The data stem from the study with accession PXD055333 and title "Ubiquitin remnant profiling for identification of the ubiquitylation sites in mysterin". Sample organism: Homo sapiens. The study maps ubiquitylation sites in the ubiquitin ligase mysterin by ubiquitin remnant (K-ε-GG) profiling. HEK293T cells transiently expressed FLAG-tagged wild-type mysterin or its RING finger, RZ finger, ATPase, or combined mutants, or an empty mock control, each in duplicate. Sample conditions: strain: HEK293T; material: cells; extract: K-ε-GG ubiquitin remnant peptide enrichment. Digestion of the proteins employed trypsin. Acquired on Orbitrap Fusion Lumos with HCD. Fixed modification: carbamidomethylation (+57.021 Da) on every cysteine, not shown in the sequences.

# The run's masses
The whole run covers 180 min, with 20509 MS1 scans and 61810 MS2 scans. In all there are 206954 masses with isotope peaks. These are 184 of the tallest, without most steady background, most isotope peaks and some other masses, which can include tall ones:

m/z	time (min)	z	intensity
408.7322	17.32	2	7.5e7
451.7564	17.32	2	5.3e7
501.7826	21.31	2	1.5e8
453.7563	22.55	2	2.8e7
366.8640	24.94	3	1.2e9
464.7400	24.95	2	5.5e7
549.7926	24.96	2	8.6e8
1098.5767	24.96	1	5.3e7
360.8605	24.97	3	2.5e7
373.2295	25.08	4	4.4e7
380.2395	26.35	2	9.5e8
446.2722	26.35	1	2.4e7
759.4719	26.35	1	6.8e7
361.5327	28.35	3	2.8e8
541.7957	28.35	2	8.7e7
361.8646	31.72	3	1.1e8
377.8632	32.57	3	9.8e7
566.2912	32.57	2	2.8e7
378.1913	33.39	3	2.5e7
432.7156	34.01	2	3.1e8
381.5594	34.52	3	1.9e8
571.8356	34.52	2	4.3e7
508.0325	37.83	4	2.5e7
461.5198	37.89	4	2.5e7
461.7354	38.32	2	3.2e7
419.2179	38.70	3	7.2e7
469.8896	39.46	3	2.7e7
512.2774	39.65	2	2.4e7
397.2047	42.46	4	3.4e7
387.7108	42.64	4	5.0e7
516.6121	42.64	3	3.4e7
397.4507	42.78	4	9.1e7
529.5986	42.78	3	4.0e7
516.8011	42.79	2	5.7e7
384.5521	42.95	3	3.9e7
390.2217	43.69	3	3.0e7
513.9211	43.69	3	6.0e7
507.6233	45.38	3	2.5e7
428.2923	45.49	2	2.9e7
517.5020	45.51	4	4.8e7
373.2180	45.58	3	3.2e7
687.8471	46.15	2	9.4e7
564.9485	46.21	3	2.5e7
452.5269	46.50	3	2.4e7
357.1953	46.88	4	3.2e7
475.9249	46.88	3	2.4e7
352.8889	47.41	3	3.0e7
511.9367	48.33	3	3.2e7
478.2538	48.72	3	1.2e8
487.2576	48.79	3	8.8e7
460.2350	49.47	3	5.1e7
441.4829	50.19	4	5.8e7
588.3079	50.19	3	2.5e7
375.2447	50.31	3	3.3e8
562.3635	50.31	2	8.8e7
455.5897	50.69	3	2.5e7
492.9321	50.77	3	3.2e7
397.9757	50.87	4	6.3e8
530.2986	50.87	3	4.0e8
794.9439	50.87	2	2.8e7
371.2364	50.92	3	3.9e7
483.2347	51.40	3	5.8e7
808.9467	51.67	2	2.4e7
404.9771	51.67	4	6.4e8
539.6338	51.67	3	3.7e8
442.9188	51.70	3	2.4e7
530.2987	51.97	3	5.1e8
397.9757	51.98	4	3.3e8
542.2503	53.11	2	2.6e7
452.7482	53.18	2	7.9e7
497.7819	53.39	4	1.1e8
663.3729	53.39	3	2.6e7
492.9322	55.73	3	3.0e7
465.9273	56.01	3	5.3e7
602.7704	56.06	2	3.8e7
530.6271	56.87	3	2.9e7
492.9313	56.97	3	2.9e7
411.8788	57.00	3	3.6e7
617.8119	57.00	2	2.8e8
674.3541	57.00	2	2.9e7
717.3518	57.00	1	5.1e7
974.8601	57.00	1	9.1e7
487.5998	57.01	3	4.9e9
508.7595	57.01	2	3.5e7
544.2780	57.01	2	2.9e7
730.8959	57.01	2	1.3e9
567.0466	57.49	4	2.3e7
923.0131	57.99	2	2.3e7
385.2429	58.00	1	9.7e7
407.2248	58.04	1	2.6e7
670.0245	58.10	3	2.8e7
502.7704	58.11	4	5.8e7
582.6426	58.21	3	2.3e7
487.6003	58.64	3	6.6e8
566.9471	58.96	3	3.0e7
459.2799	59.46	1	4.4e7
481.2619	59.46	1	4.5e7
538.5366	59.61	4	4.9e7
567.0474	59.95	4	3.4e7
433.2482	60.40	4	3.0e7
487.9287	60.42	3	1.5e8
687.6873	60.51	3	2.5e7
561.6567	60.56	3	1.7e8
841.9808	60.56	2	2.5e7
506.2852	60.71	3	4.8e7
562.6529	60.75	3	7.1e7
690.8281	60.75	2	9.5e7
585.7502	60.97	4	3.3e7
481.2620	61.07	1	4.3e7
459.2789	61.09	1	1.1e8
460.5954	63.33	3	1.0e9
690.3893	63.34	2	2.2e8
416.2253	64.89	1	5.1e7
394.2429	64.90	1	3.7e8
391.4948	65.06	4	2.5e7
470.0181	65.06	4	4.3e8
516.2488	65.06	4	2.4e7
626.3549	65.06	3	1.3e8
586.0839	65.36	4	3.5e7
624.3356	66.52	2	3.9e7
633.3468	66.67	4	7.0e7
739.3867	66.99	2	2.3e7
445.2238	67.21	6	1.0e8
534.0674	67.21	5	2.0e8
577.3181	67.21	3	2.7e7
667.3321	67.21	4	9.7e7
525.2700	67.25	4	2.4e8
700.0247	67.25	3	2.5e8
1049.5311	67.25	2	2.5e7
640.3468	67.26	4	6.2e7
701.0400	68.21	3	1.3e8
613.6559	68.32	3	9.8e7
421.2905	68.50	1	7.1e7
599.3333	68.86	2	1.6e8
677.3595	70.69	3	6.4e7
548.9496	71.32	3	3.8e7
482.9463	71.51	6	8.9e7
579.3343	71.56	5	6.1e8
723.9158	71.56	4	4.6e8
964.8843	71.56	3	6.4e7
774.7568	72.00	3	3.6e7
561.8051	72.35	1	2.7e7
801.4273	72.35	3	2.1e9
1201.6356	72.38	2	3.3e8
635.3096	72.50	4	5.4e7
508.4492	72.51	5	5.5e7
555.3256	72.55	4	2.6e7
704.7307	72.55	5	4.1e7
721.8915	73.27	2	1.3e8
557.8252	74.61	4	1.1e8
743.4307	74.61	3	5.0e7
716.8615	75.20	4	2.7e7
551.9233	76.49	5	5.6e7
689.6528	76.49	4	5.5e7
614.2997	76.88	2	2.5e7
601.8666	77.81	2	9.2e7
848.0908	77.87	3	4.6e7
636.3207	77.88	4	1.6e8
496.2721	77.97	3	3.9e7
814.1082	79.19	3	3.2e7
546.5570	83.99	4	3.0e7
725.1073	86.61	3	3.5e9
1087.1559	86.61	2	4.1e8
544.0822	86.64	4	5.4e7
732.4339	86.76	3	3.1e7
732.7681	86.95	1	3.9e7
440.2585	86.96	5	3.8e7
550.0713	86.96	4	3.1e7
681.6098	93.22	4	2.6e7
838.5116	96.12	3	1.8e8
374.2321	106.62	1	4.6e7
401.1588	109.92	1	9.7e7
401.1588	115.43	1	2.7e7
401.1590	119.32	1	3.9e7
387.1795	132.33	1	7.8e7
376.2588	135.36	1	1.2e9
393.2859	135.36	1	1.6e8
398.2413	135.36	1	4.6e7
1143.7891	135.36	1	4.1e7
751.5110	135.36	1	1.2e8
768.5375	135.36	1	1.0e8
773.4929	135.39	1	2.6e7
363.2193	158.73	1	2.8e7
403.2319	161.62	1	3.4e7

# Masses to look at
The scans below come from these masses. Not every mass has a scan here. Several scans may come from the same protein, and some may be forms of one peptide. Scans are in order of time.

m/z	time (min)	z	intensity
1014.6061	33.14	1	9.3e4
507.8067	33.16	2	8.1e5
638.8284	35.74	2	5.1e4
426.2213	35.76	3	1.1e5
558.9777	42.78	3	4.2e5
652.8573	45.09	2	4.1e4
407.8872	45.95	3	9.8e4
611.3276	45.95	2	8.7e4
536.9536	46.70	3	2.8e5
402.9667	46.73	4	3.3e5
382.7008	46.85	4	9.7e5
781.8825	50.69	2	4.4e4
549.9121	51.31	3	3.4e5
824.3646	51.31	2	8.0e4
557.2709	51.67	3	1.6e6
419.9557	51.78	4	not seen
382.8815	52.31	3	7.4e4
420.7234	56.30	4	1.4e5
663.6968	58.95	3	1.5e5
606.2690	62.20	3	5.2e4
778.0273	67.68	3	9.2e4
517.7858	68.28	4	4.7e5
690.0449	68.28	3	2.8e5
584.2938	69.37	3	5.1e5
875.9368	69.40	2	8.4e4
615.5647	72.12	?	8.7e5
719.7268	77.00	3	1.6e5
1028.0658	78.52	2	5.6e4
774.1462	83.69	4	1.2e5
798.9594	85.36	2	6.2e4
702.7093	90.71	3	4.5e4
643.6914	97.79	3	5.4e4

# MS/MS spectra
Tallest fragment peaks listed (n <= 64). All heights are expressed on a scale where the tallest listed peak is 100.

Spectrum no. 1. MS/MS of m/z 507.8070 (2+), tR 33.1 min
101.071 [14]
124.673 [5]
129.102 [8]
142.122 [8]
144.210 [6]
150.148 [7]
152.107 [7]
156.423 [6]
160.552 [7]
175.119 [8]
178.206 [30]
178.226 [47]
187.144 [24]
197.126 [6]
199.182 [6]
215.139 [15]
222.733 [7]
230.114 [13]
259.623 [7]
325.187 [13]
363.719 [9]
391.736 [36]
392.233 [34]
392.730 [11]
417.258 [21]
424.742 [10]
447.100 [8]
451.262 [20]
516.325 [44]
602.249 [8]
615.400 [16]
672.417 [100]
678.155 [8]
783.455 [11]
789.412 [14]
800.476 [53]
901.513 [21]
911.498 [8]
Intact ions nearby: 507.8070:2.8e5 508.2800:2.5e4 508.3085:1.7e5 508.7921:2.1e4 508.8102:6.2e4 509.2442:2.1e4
Fragment assignments: 101.071 -> Imm-Q, 175.119 -> y1, 187.144 -> a2, 197.126 -> b2-H2O, 215.139 -> b2, 230.114 -> int TQ, 325.187 -> b3-H2O, 392.233 -> y6-NH3++, 417.258 -> y2, 451.262 -> y7++, 516.325 -> y3, 615.400 -> y4, 672.417 -> y5, 783.455 -> y6-NH3, 800.476 -> y6, 901.513 -> y7
Sequences that fit:
- LTQGVVK[GG]R, probability 0.99

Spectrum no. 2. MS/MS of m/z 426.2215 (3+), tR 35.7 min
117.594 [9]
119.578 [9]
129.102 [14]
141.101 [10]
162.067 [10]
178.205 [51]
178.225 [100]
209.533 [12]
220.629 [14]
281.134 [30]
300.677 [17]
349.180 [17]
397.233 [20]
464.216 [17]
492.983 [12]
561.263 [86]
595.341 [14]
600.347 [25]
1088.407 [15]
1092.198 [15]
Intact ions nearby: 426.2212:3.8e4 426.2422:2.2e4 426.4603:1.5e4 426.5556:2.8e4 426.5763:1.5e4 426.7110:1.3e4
Fragment assignments: 281.134 -> y5++, 349.180 -> y3, 464.216 -> y4, 561.263 -> y5
Sequences that fit:
- SSSVLK[GG]PDSSR, probability 0.90

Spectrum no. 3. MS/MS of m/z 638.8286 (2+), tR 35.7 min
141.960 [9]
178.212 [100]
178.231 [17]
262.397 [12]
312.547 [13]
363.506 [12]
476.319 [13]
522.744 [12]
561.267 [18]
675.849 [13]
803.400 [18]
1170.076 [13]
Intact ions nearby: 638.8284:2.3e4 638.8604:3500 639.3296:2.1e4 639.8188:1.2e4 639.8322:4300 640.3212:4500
Fragment assignments: 561.267 -> y5, 803.400 -> y6
Sequences that fit:
- SSSVLK[GG]PDSSR, probability 0.60

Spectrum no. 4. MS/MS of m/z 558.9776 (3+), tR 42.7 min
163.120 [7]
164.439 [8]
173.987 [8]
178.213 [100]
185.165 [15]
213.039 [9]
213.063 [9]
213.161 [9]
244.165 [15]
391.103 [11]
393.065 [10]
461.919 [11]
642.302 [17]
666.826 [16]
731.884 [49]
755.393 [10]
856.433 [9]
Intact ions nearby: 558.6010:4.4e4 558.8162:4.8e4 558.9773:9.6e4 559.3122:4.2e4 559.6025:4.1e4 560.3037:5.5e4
Fragment assignments: 185.165 -> a2, 213.161 -> b2, 244.165 -> y2, 666.826 -> y10-NH3++, 731.884 -> y11++
Sequences that fit:
- LVIQDK[GG]NKYNTPK, probability 0.30
- LVIQDKNK[GG]YNTPK, probability 0.30
The site of the modification is ambiguous.

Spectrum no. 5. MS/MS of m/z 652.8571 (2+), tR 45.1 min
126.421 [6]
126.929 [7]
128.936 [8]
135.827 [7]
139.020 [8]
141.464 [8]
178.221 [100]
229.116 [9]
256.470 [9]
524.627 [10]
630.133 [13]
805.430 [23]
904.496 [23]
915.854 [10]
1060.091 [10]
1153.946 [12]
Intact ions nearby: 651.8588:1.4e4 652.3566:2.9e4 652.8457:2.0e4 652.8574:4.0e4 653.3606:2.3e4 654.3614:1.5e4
Fragment assignments: 805.430 -> y7, 904.496 -> y8
Sequences that fit:
- ASK[GG]VSVETLEK, probability 0.60

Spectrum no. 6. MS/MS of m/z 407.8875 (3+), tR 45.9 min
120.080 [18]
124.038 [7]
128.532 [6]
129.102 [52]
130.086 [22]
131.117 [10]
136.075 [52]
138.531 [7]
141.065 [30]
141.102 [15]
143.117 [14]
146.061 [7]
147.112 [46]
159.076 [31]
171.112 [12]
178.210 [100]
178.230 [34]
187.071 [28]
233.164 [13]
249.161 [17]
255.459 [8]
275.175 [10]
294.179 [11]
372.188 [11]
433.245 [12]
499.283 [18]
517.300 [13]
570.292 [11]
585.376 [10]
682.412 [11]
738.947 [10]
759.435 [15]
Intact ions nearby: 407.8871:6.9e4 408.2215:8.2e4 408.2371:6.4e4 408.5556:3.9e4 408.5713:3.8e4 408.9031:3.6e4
Fragment assignments: 129.102 -> y1-H2O, 130.086 -> y1-NH3, 136.075 -> Imm-Y, 147.112 -> y1, 159.076 -> a2, 187.071 -> b2, 275.175 -> y2, 499.283 -> y4-H2O, 517.300 -> y4, 759.435 -> y5
Sequences that fit:
- GELYK[GG]ELQK, probability 0.99

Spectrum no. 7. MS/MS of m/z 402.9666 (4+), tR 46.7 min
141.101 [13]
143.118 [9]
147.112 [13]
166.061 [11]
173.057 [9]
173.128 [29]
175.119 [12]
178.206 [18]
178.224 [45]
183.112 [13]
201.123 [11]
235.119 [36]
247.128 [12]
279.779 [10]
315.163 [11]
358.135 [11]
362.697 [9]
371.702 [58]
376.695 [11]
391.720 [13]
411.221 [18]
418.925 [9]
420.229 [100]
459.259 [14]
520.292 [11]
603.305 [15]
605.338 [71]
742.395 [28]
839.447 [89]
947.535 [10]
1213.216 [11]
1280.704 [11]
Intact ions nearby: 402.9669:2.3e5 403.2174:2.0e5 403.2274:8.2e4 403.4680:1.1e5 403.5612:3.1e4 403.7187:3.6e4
Fragment assignments: 173.057 -> int DG, 173.128 -> int LS-CO, 175.119 -> y1, 183.112 -> int LS-H2O, 201.123 -> int LS, 235.119 -> int PH, 362.697 -> y5-H2O++, 371.702 -> y5++, 411.221 -> y6-H2O++, 420.229 -> y6++, 520.292 -> y8++, 605.338 -> y4, 742.395 -> y5, 839.447 -> y6
Sequences that fit:
- GAVDGGLSIPHSTK[GG]R, probability 0.90

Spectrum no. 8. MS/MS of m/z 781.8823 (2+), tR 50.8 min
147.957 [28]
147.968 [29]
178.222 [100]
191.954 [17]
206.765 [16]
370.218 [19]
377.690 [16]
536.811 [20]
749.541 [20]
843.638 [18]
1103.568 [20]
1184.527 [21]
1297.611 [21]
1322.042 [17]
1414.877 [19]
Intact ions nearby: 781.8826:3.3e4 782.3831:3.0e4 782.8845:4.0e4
Fragment assignments: 1184.527 -> y10, 1297.611 -> y11
Sequences that fit:
- KHIMGQNVADYMR, probability 0.60

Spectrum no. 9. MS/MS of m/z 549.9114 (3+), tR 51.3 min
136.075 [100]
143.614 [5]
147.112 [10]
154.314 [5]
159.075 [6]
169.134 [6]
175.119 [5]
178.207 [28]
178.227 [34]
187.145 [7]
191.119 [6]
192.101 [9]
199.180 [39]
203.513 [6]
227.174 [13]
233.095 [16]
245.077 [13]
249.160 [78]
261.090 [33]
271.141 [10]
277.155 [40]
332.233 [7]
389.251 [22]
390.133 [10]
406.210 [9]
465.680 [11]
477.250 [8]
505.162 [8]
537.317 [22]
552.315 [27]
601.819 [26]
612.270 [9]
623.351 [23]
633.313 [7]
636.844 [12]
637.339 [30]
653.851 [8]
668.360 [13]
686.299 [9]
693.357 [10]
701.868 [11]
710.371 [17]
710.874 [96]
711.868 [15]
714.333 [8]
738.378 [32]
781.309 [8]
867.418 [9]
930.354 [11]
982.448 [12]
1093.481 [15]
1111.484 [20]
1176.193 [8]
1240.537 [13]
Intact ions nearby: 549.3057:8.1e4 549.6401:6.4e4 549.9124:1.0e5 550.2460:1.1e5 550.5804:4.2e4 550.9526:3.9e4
Fragment assignments: 136.075 -> Imm-Y, 147.112 -> y1, 233.095 -> int ME-CO, 245.077 -> int ED, 249.160 -> a2, 261.090 -> int ME, 277.155 -> b2, 389.251 -> y2, 390.133 -> int MEE, 406.210 -> int YK[GG], 477.250 -> int AYK[GG], 505.162 -> int MEED, 552.315 -> y3, 623.351 -> y4, 738.378 -> y5, 781.309 -> b6, 867.418 -> y6, 982.448 -> y7, 1093.481 -> y8-H2O, 1111.484 -> y8, 1240.537 -> y9
Sequences that fit:
- YLMEEDEDAYK[GG]K, probability 0.98

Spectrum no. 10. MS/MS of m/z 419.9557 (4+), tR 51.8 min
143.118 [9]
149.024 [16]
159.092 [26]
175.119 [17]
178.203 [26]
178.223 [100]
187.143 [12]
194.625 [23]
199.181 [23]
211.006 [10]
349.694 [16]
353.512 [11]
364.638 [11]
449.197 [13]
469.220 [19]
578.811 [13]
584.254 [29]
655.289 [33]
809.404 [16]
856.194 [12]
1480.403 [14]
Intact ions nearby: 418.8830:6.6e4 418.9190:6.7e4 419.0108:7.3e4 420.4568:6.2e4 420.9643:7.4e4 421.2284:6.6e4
Fragment assignments: 175.119 -> y1, 469.220 -> y3, 584.254 -> y4, 655.289 -> y5, 809.404 -> b6
Sequences that fit:
- K[GG]HIMGQNVADYMR, probability 0.90

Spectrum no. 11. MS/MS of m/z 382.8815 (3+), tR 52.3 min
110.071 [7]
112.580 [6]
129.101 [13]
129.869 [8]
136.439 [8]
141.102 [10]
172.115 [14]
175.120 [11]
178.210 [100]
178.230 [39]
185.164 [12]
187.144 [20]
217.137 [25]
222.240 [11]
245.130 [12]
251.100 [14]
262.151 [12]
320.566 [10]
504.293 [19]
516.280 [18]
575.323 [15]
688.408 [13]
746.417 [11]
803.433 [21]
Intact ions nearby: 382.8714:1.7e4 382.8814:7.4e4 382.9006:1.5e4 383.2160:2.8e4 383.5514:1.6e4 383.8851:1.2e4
Fragment assignments: 175.120 -> y1, 217.137 -> a2, 245.130 -> b2, 262.151 -> y2, 504.293 -> y3, 575.323 -> y4, 688.408 -> y5, 803.433 -> y6
Sequences that fit:
- MLVDLAK[GG]SR, probability 0.99

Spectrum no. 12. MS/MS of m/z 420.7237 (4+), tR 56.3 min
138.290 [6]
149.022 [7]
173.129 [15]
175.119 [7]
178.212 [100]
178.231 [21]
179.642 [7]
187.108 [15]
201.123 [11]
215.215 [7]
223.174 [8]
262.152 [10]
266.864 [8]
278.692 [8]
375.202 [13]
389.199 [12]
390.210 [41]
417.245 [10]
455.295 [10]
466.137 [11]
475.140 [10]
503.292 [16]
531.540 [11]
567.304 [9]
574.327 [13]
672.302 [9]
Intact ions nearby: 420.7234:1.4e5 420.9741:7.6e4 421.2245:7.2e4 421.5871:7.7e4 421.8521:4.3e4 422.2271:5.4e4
Fragment assignments: 175.119 -> y1, 262.152 -> y2, 389.199 -> b6++, 390.210 -> y3, 503.292 -> y4, 574.327 -> y5
Sequences that fit:
- K[GG]SGKDFVTEALQSR, probability 0.50
- KSGK[GG]DFVTEALQSR, probability 0.40
The site of the modification is ambiguous.

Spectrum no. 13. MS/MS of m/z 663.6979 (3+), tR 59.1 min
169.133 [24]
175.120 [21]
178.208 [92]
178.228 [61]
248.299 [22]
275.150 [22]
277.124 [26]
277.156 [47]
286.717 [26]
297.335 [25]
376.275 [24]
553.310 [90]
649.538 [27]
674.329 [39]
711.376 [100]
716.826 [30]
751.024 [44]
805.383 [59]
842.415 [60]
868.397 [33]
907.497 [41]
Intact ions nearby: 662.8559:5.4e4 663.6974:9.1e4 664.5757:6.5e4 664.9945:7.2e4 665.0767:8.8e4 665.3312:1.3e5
Fragment assignments: 175.120 -> y1, 277.156 -> y5++, 553.310 -> y5, 711.376 -> y7, 907.497 -> y9
Sequences that fit:
- ILQEK[GG]LDQPVSAPPSPR, probability 0.90

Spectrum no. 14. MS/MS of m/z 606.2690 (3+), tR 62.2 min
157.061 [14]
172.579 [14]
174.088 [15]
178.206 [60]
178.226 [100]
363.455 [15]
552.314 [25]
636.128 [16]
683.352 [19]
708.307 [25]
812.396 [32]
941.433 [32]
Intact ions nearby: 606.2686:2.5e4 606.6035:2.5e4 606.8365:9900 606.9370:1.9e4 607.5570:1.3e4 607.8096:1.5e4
Fragment assignments: 174.088 -> a2, 552.314 -> y3, 683.352 -> y4, 708.307 -> y10++, 812.396 -> y5, 941.433 -> y6
Sequences that fit:
- NSVTPDMMEEMYK[GG]K, probability 0.85
- NSVTPDMMEEMYKK[GG], probability 0.05
The site of the modification is ambiguous.

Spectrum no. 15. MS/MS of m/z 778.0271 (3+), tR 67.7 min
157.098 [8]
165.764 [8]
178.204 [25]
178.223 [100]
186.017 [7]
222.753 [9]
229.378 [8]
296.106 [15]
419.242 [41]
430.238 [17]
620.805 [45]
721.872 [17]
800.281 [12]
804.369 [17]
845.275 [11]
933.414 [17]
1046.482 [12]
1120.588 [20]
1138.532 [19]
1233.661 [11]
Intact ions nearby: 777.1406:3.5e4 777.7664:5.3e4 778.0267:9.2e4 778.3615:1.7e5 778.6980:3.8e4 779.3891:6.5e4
Fragment assignments: 157.098 -> a2, 430.238 -> y4, 620.805 -> y12++, 804.369 -> y8, 933.414 -> y9, 1046.482 -> y10
Sequences that fit:
- SPWSNK[GG]YDPPLEDGAMPSAR, probability 0.90

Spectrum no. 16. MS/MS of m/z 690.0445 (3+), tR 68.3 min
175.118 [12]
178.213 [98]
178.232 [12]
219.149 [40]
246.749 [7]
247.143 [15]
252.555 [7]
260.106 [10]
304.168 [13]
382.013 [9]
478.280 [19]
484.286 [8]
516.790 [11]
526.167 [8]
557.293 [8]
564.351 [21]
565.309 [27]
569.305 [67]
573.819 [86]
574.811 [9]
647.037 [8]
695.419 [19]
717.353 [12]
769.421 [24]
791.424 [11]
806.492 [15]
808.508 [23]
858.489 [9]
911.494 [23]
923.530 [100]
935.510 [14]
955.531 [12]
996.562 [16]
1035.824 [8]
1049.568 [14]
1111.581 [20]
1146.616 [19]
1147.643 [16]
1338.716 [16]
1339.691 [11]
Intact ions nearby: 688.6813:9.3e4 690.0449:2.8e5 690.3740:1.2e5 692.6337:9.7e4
Fragment assignments: 219.149 -> a2, 247.143 -> b2, 304.168 -> b3, 565.309 -> b11++, 569.305 -> y5, 769.421 -> y7, 858.489 -> b8, 911.494 -> y18++, 996.562 -> y10, 1111.581 -> y11, 1338.716 -> y14
Sequences that fit:
- VFGALK[GG]GAVDGGLSIPHSTK, probability 0.90

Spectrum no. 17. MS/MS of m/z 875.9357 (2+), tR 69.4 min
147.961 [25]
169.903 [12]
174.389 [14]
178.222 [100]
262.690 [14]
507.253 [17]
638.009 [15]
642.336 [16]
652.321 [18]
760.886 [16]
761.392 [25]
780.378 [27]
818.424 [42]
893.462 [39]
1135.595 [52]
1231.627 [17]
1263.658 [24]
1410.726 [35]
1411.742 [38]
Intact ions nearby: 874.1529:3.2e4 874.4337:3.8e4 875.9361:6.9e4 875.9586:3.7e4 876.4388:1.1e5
Fragment assignments: 652.321 -> y4, 780.378 -> y5, 818.424 -> y11++, 893.462 -> y6, 1135.595 -> y7, 1263.658 -> y8, 1410.726 -> y9
Sequences that fit:
- DPQFQK[GG]LQQWYR, probability 0.99

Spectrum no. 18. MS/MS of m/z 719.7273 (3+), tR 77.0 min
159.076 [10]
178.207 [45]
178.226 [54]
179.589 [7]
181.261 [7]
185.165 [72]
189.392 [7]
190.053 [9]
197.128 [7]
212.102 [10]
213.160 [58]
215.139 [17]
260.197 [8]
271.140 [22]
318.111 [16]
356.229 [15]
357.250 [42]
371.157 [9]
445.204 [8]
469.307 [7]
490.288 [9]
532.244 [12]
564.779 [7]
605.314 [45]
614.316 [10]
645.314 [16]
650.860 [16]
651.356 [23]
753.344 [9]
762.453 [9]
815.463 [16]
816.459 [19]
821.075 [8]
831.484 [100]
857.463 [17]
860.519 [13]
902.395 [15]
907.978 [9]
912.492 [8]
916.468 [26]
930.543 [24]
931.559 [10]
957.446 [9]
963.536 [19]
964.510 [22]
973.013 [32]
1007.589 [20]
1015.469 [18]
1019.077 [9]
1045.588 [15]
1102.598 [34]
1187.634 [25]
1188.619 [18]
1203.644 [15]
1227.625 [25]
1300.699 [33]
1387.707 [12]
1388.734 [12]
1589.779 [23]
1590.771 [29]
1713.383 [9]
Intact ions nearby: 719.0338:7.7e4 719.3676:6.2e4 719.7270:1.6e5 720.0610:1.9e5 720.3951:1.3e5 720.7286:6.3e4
Fragment assignments: 159.076 -> int TG, 185.165 -> a2, 197.128 -> int TL-H2O, 213.160 -> b2, 215.139 -> int TL, 260.197 -> y2, 356.229 -> int LK[GG], 371.157 -> int PTGD, 445.204 -> int K[GG]SD, 490.288 -> y4, 605.314 -> y5, 614.316 -> b11++, 650.860 -> y12++, 651.356 -> y12++ iso1, 831.484 -> y7, 857.463 -> b7, 916.468 -> y16++, 930.543 -> y8, 964.510 -> y17-NH3++, 973.013 -> y17++, 1045.588 -> y9, 1102.598 -> y10, 1203.644 -> y11, 1227.625 -> b11, 1300.699 -> y12, 1589.779 -> y15, 1590.771 -> y15 iso1
Sequences that fit:
- VLLK[GG]SDSPTGDVLLDETLK, probability 0.99

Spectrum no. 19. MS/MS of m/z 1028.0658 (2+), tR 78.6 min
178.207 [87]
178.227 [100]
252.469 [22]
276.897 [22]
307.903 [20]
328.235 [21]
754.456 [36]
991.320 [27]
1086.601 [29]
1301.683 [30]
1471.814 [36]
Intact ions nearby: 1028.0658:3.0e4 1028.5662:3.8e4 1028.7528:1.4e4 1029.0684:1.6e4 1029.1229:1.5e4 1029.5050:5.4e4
Fragment assignments: 328.235 -> a2, 754.456 -> b6, 1086.601 -> y9, 1301.683 -> y11, 1471.814 -> y13
Sequences that fit:
- K[GG]IVEGISQPIWLVSDTR, probability 0.60

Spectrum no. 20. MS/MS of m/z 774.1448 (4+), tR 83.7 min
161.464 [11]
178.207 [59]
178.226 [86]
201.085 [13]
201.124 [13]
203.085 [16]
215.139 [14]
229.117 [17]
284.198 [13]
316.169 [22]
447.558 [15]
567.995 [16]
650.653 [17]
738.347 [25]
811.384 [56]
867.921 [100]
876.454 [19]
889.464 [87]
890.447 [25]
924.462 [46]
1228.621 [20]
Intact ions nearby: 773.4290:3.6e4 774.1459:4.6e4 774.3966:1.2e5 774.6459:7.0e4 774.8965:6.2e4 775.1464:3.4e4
Fragment assignments: 201.124 -> int VT, 215.139 -> int LT, 284.198 -> b3, 811.384 -> y14++, 867.921 -> y15++, 889.464 -> y8, 924.462 -> y16++, 1228.621 -> y11
Sequences that fit:
- GILTTEK[GG]QNFLLFDMTTHPVTNTTEK, probability 0.60

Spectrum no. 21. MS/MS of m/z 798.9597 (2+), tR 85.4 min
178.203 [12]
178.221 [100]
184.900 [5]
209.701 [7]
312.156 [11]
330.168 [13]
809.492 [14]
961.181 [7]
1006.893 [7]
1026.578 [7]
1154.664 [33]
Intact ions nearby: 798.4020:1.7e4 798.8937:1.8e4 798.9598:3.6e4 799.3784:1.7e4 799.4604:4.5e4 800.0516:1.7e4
Fragment assignments: 312.156 -> b3-H2O, 330.168 -> b3, 809.492 -> y6, 1154.664 -> y9
Sequences that fit:
- [Acetyl]-SSILPFTPPVVK[GG]R, probability 0.90

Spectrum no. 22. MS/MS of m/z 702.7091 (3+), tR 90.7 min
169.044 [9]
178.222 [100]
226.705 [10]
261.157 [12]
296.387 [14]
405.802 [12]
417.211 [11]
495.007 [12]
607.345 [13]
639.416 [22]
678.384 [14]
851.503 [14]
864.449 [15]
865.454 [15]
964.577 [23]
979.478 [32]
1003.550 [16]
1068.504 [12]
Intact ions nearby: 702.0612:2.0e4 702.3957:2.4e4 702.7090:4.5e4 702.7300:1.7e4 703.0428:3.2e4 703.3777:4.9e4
Fragment assignments: 607.345 -> y5, 639.416 -> b5, 678.384 -> y6, 851.503 -> b7, 864.449 -> y8, 865.454 -> y8 iso1, 964.577 -> b8, 979.478 -> y9
Sequences that fit:
- LLK[GG]GIPDLYDDAAIFEAK, probability 0.90

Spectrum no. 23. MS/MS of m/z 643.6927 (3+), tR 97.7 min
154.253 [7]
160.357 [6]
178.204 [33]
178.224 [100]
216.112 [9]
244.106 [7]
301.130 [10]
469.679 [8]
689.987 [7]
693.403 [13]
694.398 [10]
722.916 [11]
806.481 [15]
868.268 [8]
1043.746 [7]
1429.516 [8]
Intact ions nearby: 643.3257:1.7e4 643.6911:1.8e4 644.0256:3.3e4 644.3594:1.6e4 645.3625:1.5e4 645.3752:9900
Fragment assignments: 216.112 -> a2, 244.106 -> b2, 301.130 -> b3, 693.403 -> y4, 722.916 -> y11++, 806.481 -> y5
Sequences that fit:
- GWGALPAEDLLLYLK[GG]R, probability 0.90

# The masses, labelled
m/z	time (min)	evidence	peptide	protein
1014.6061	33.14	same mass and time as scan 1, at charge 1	LTQGVVK[GG]R	UBA3
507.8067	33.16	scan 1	LTQGVVK[GG]R	UBA3
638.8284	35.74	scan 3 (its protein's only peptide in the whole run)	SSSVLK[GG]PDSSR (uncertain)	ADGRL1, if the peptide is right (rests on one peptide)
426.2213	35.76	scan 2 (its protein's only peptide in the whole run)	SSSVLK[GG]PDSSR	ADGRL1 (rests on one peptide)
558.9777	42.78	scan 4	LVIQDK[GG]NKYNTPK (only a guess)	RPL5, if the peptide is right
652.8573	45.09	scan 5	ASK[GG]VSVETLEK (uncertain)	DIAPH3, if the peptide is right
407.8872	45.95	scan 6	GELYK[GG]ELQK	AURKB (or a close relative)
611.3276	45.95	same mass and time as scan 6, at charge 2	GELYK[GG]ELQK	AURKB (or a close relative)
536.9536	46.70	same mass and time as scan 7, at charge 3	GAVDGGLSIPHSTK[GG]R	RPL5
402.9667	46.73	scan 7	GAVDGGLSIPHSTK[GG]R	RPL5
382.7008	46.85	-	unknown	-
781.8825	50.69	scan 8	KHIMGQNVADYMR (uncertain)	RPL5, if the peptide is right
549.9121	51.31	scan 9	YLMEEDEDAYK[GG]K	RPL5
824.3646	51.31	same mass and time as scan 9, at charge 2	YLMEEDEDAYK[GG]K	RPL5
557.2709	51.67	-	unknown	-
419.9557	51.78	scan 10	K[GG]HIMGQNVADYMR	RPL5
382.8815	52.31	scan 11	MLVDLAK[GG]SR	GPI
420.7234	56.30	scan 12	K[GG]SGKDFVTEALQSR (site uncertain)	PMVK
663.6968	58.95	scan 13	ILQEK[GG]LDQPVSAPPSPR	CCDC6
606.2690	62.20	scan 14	NSVTPDMMEEMYK[GG]K (site uncertain)	RPL5
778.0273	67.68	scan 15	SPWSNK[GG]YDPPLEDGAMPSAR	CAPZB
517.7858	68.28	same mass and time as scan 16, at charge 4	VFGALK[GG]GAVDGGLSIPHSTK	RPL5
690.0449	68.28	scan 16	VFGALK[GG]GAVDGGLSIPHSTK	RPL5
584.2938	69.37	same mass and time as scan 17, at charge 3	DPQFQK[GG]LQQWYR	GPI
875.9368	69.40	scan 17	DPQFQK[GG]LQQWYR	GPI
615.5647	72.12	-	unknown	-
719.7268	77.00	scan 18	VLLK[GG]SDSPTGDVLLDETLK	GOLPH3L
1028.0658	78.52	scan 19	K[GG]IVEGISQPIWLVSDTR (uncertain)	PMVK, if the peptide is right
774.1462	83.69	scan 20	GILTTEK[GG]QNFLLFDMTTHPVTNTTEK (uncertain)	GOLPH3L, if the peptide is right
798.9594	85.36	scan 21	[Acetyl]-SSILPFTPPVVK[GG]R	SMAD2
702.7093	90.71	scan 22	LLK[GG]GIPDLYDDAAIFEAK	SQLE
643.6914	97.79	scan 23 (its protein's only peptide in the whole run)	GWGALPAEDLLLYLK[GG]R	CNTROB (rests on one peptide)

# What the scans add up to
- Scans 7, 9, 10, 14 and 16: 5 peptides of Large ribosomal subunit protein uL18 (RPL5, P46777). These scans cover residues 159-179, 197-221 and 229-242 of its 297 residues. Scans 4 and 8 may belong here too.
- Scans 11 and 17: 2 peptides of Glucose-6-phosphate isomerase (GPI, P06744). These scans cover residues 7-18 and 67-75 of its 558 residues.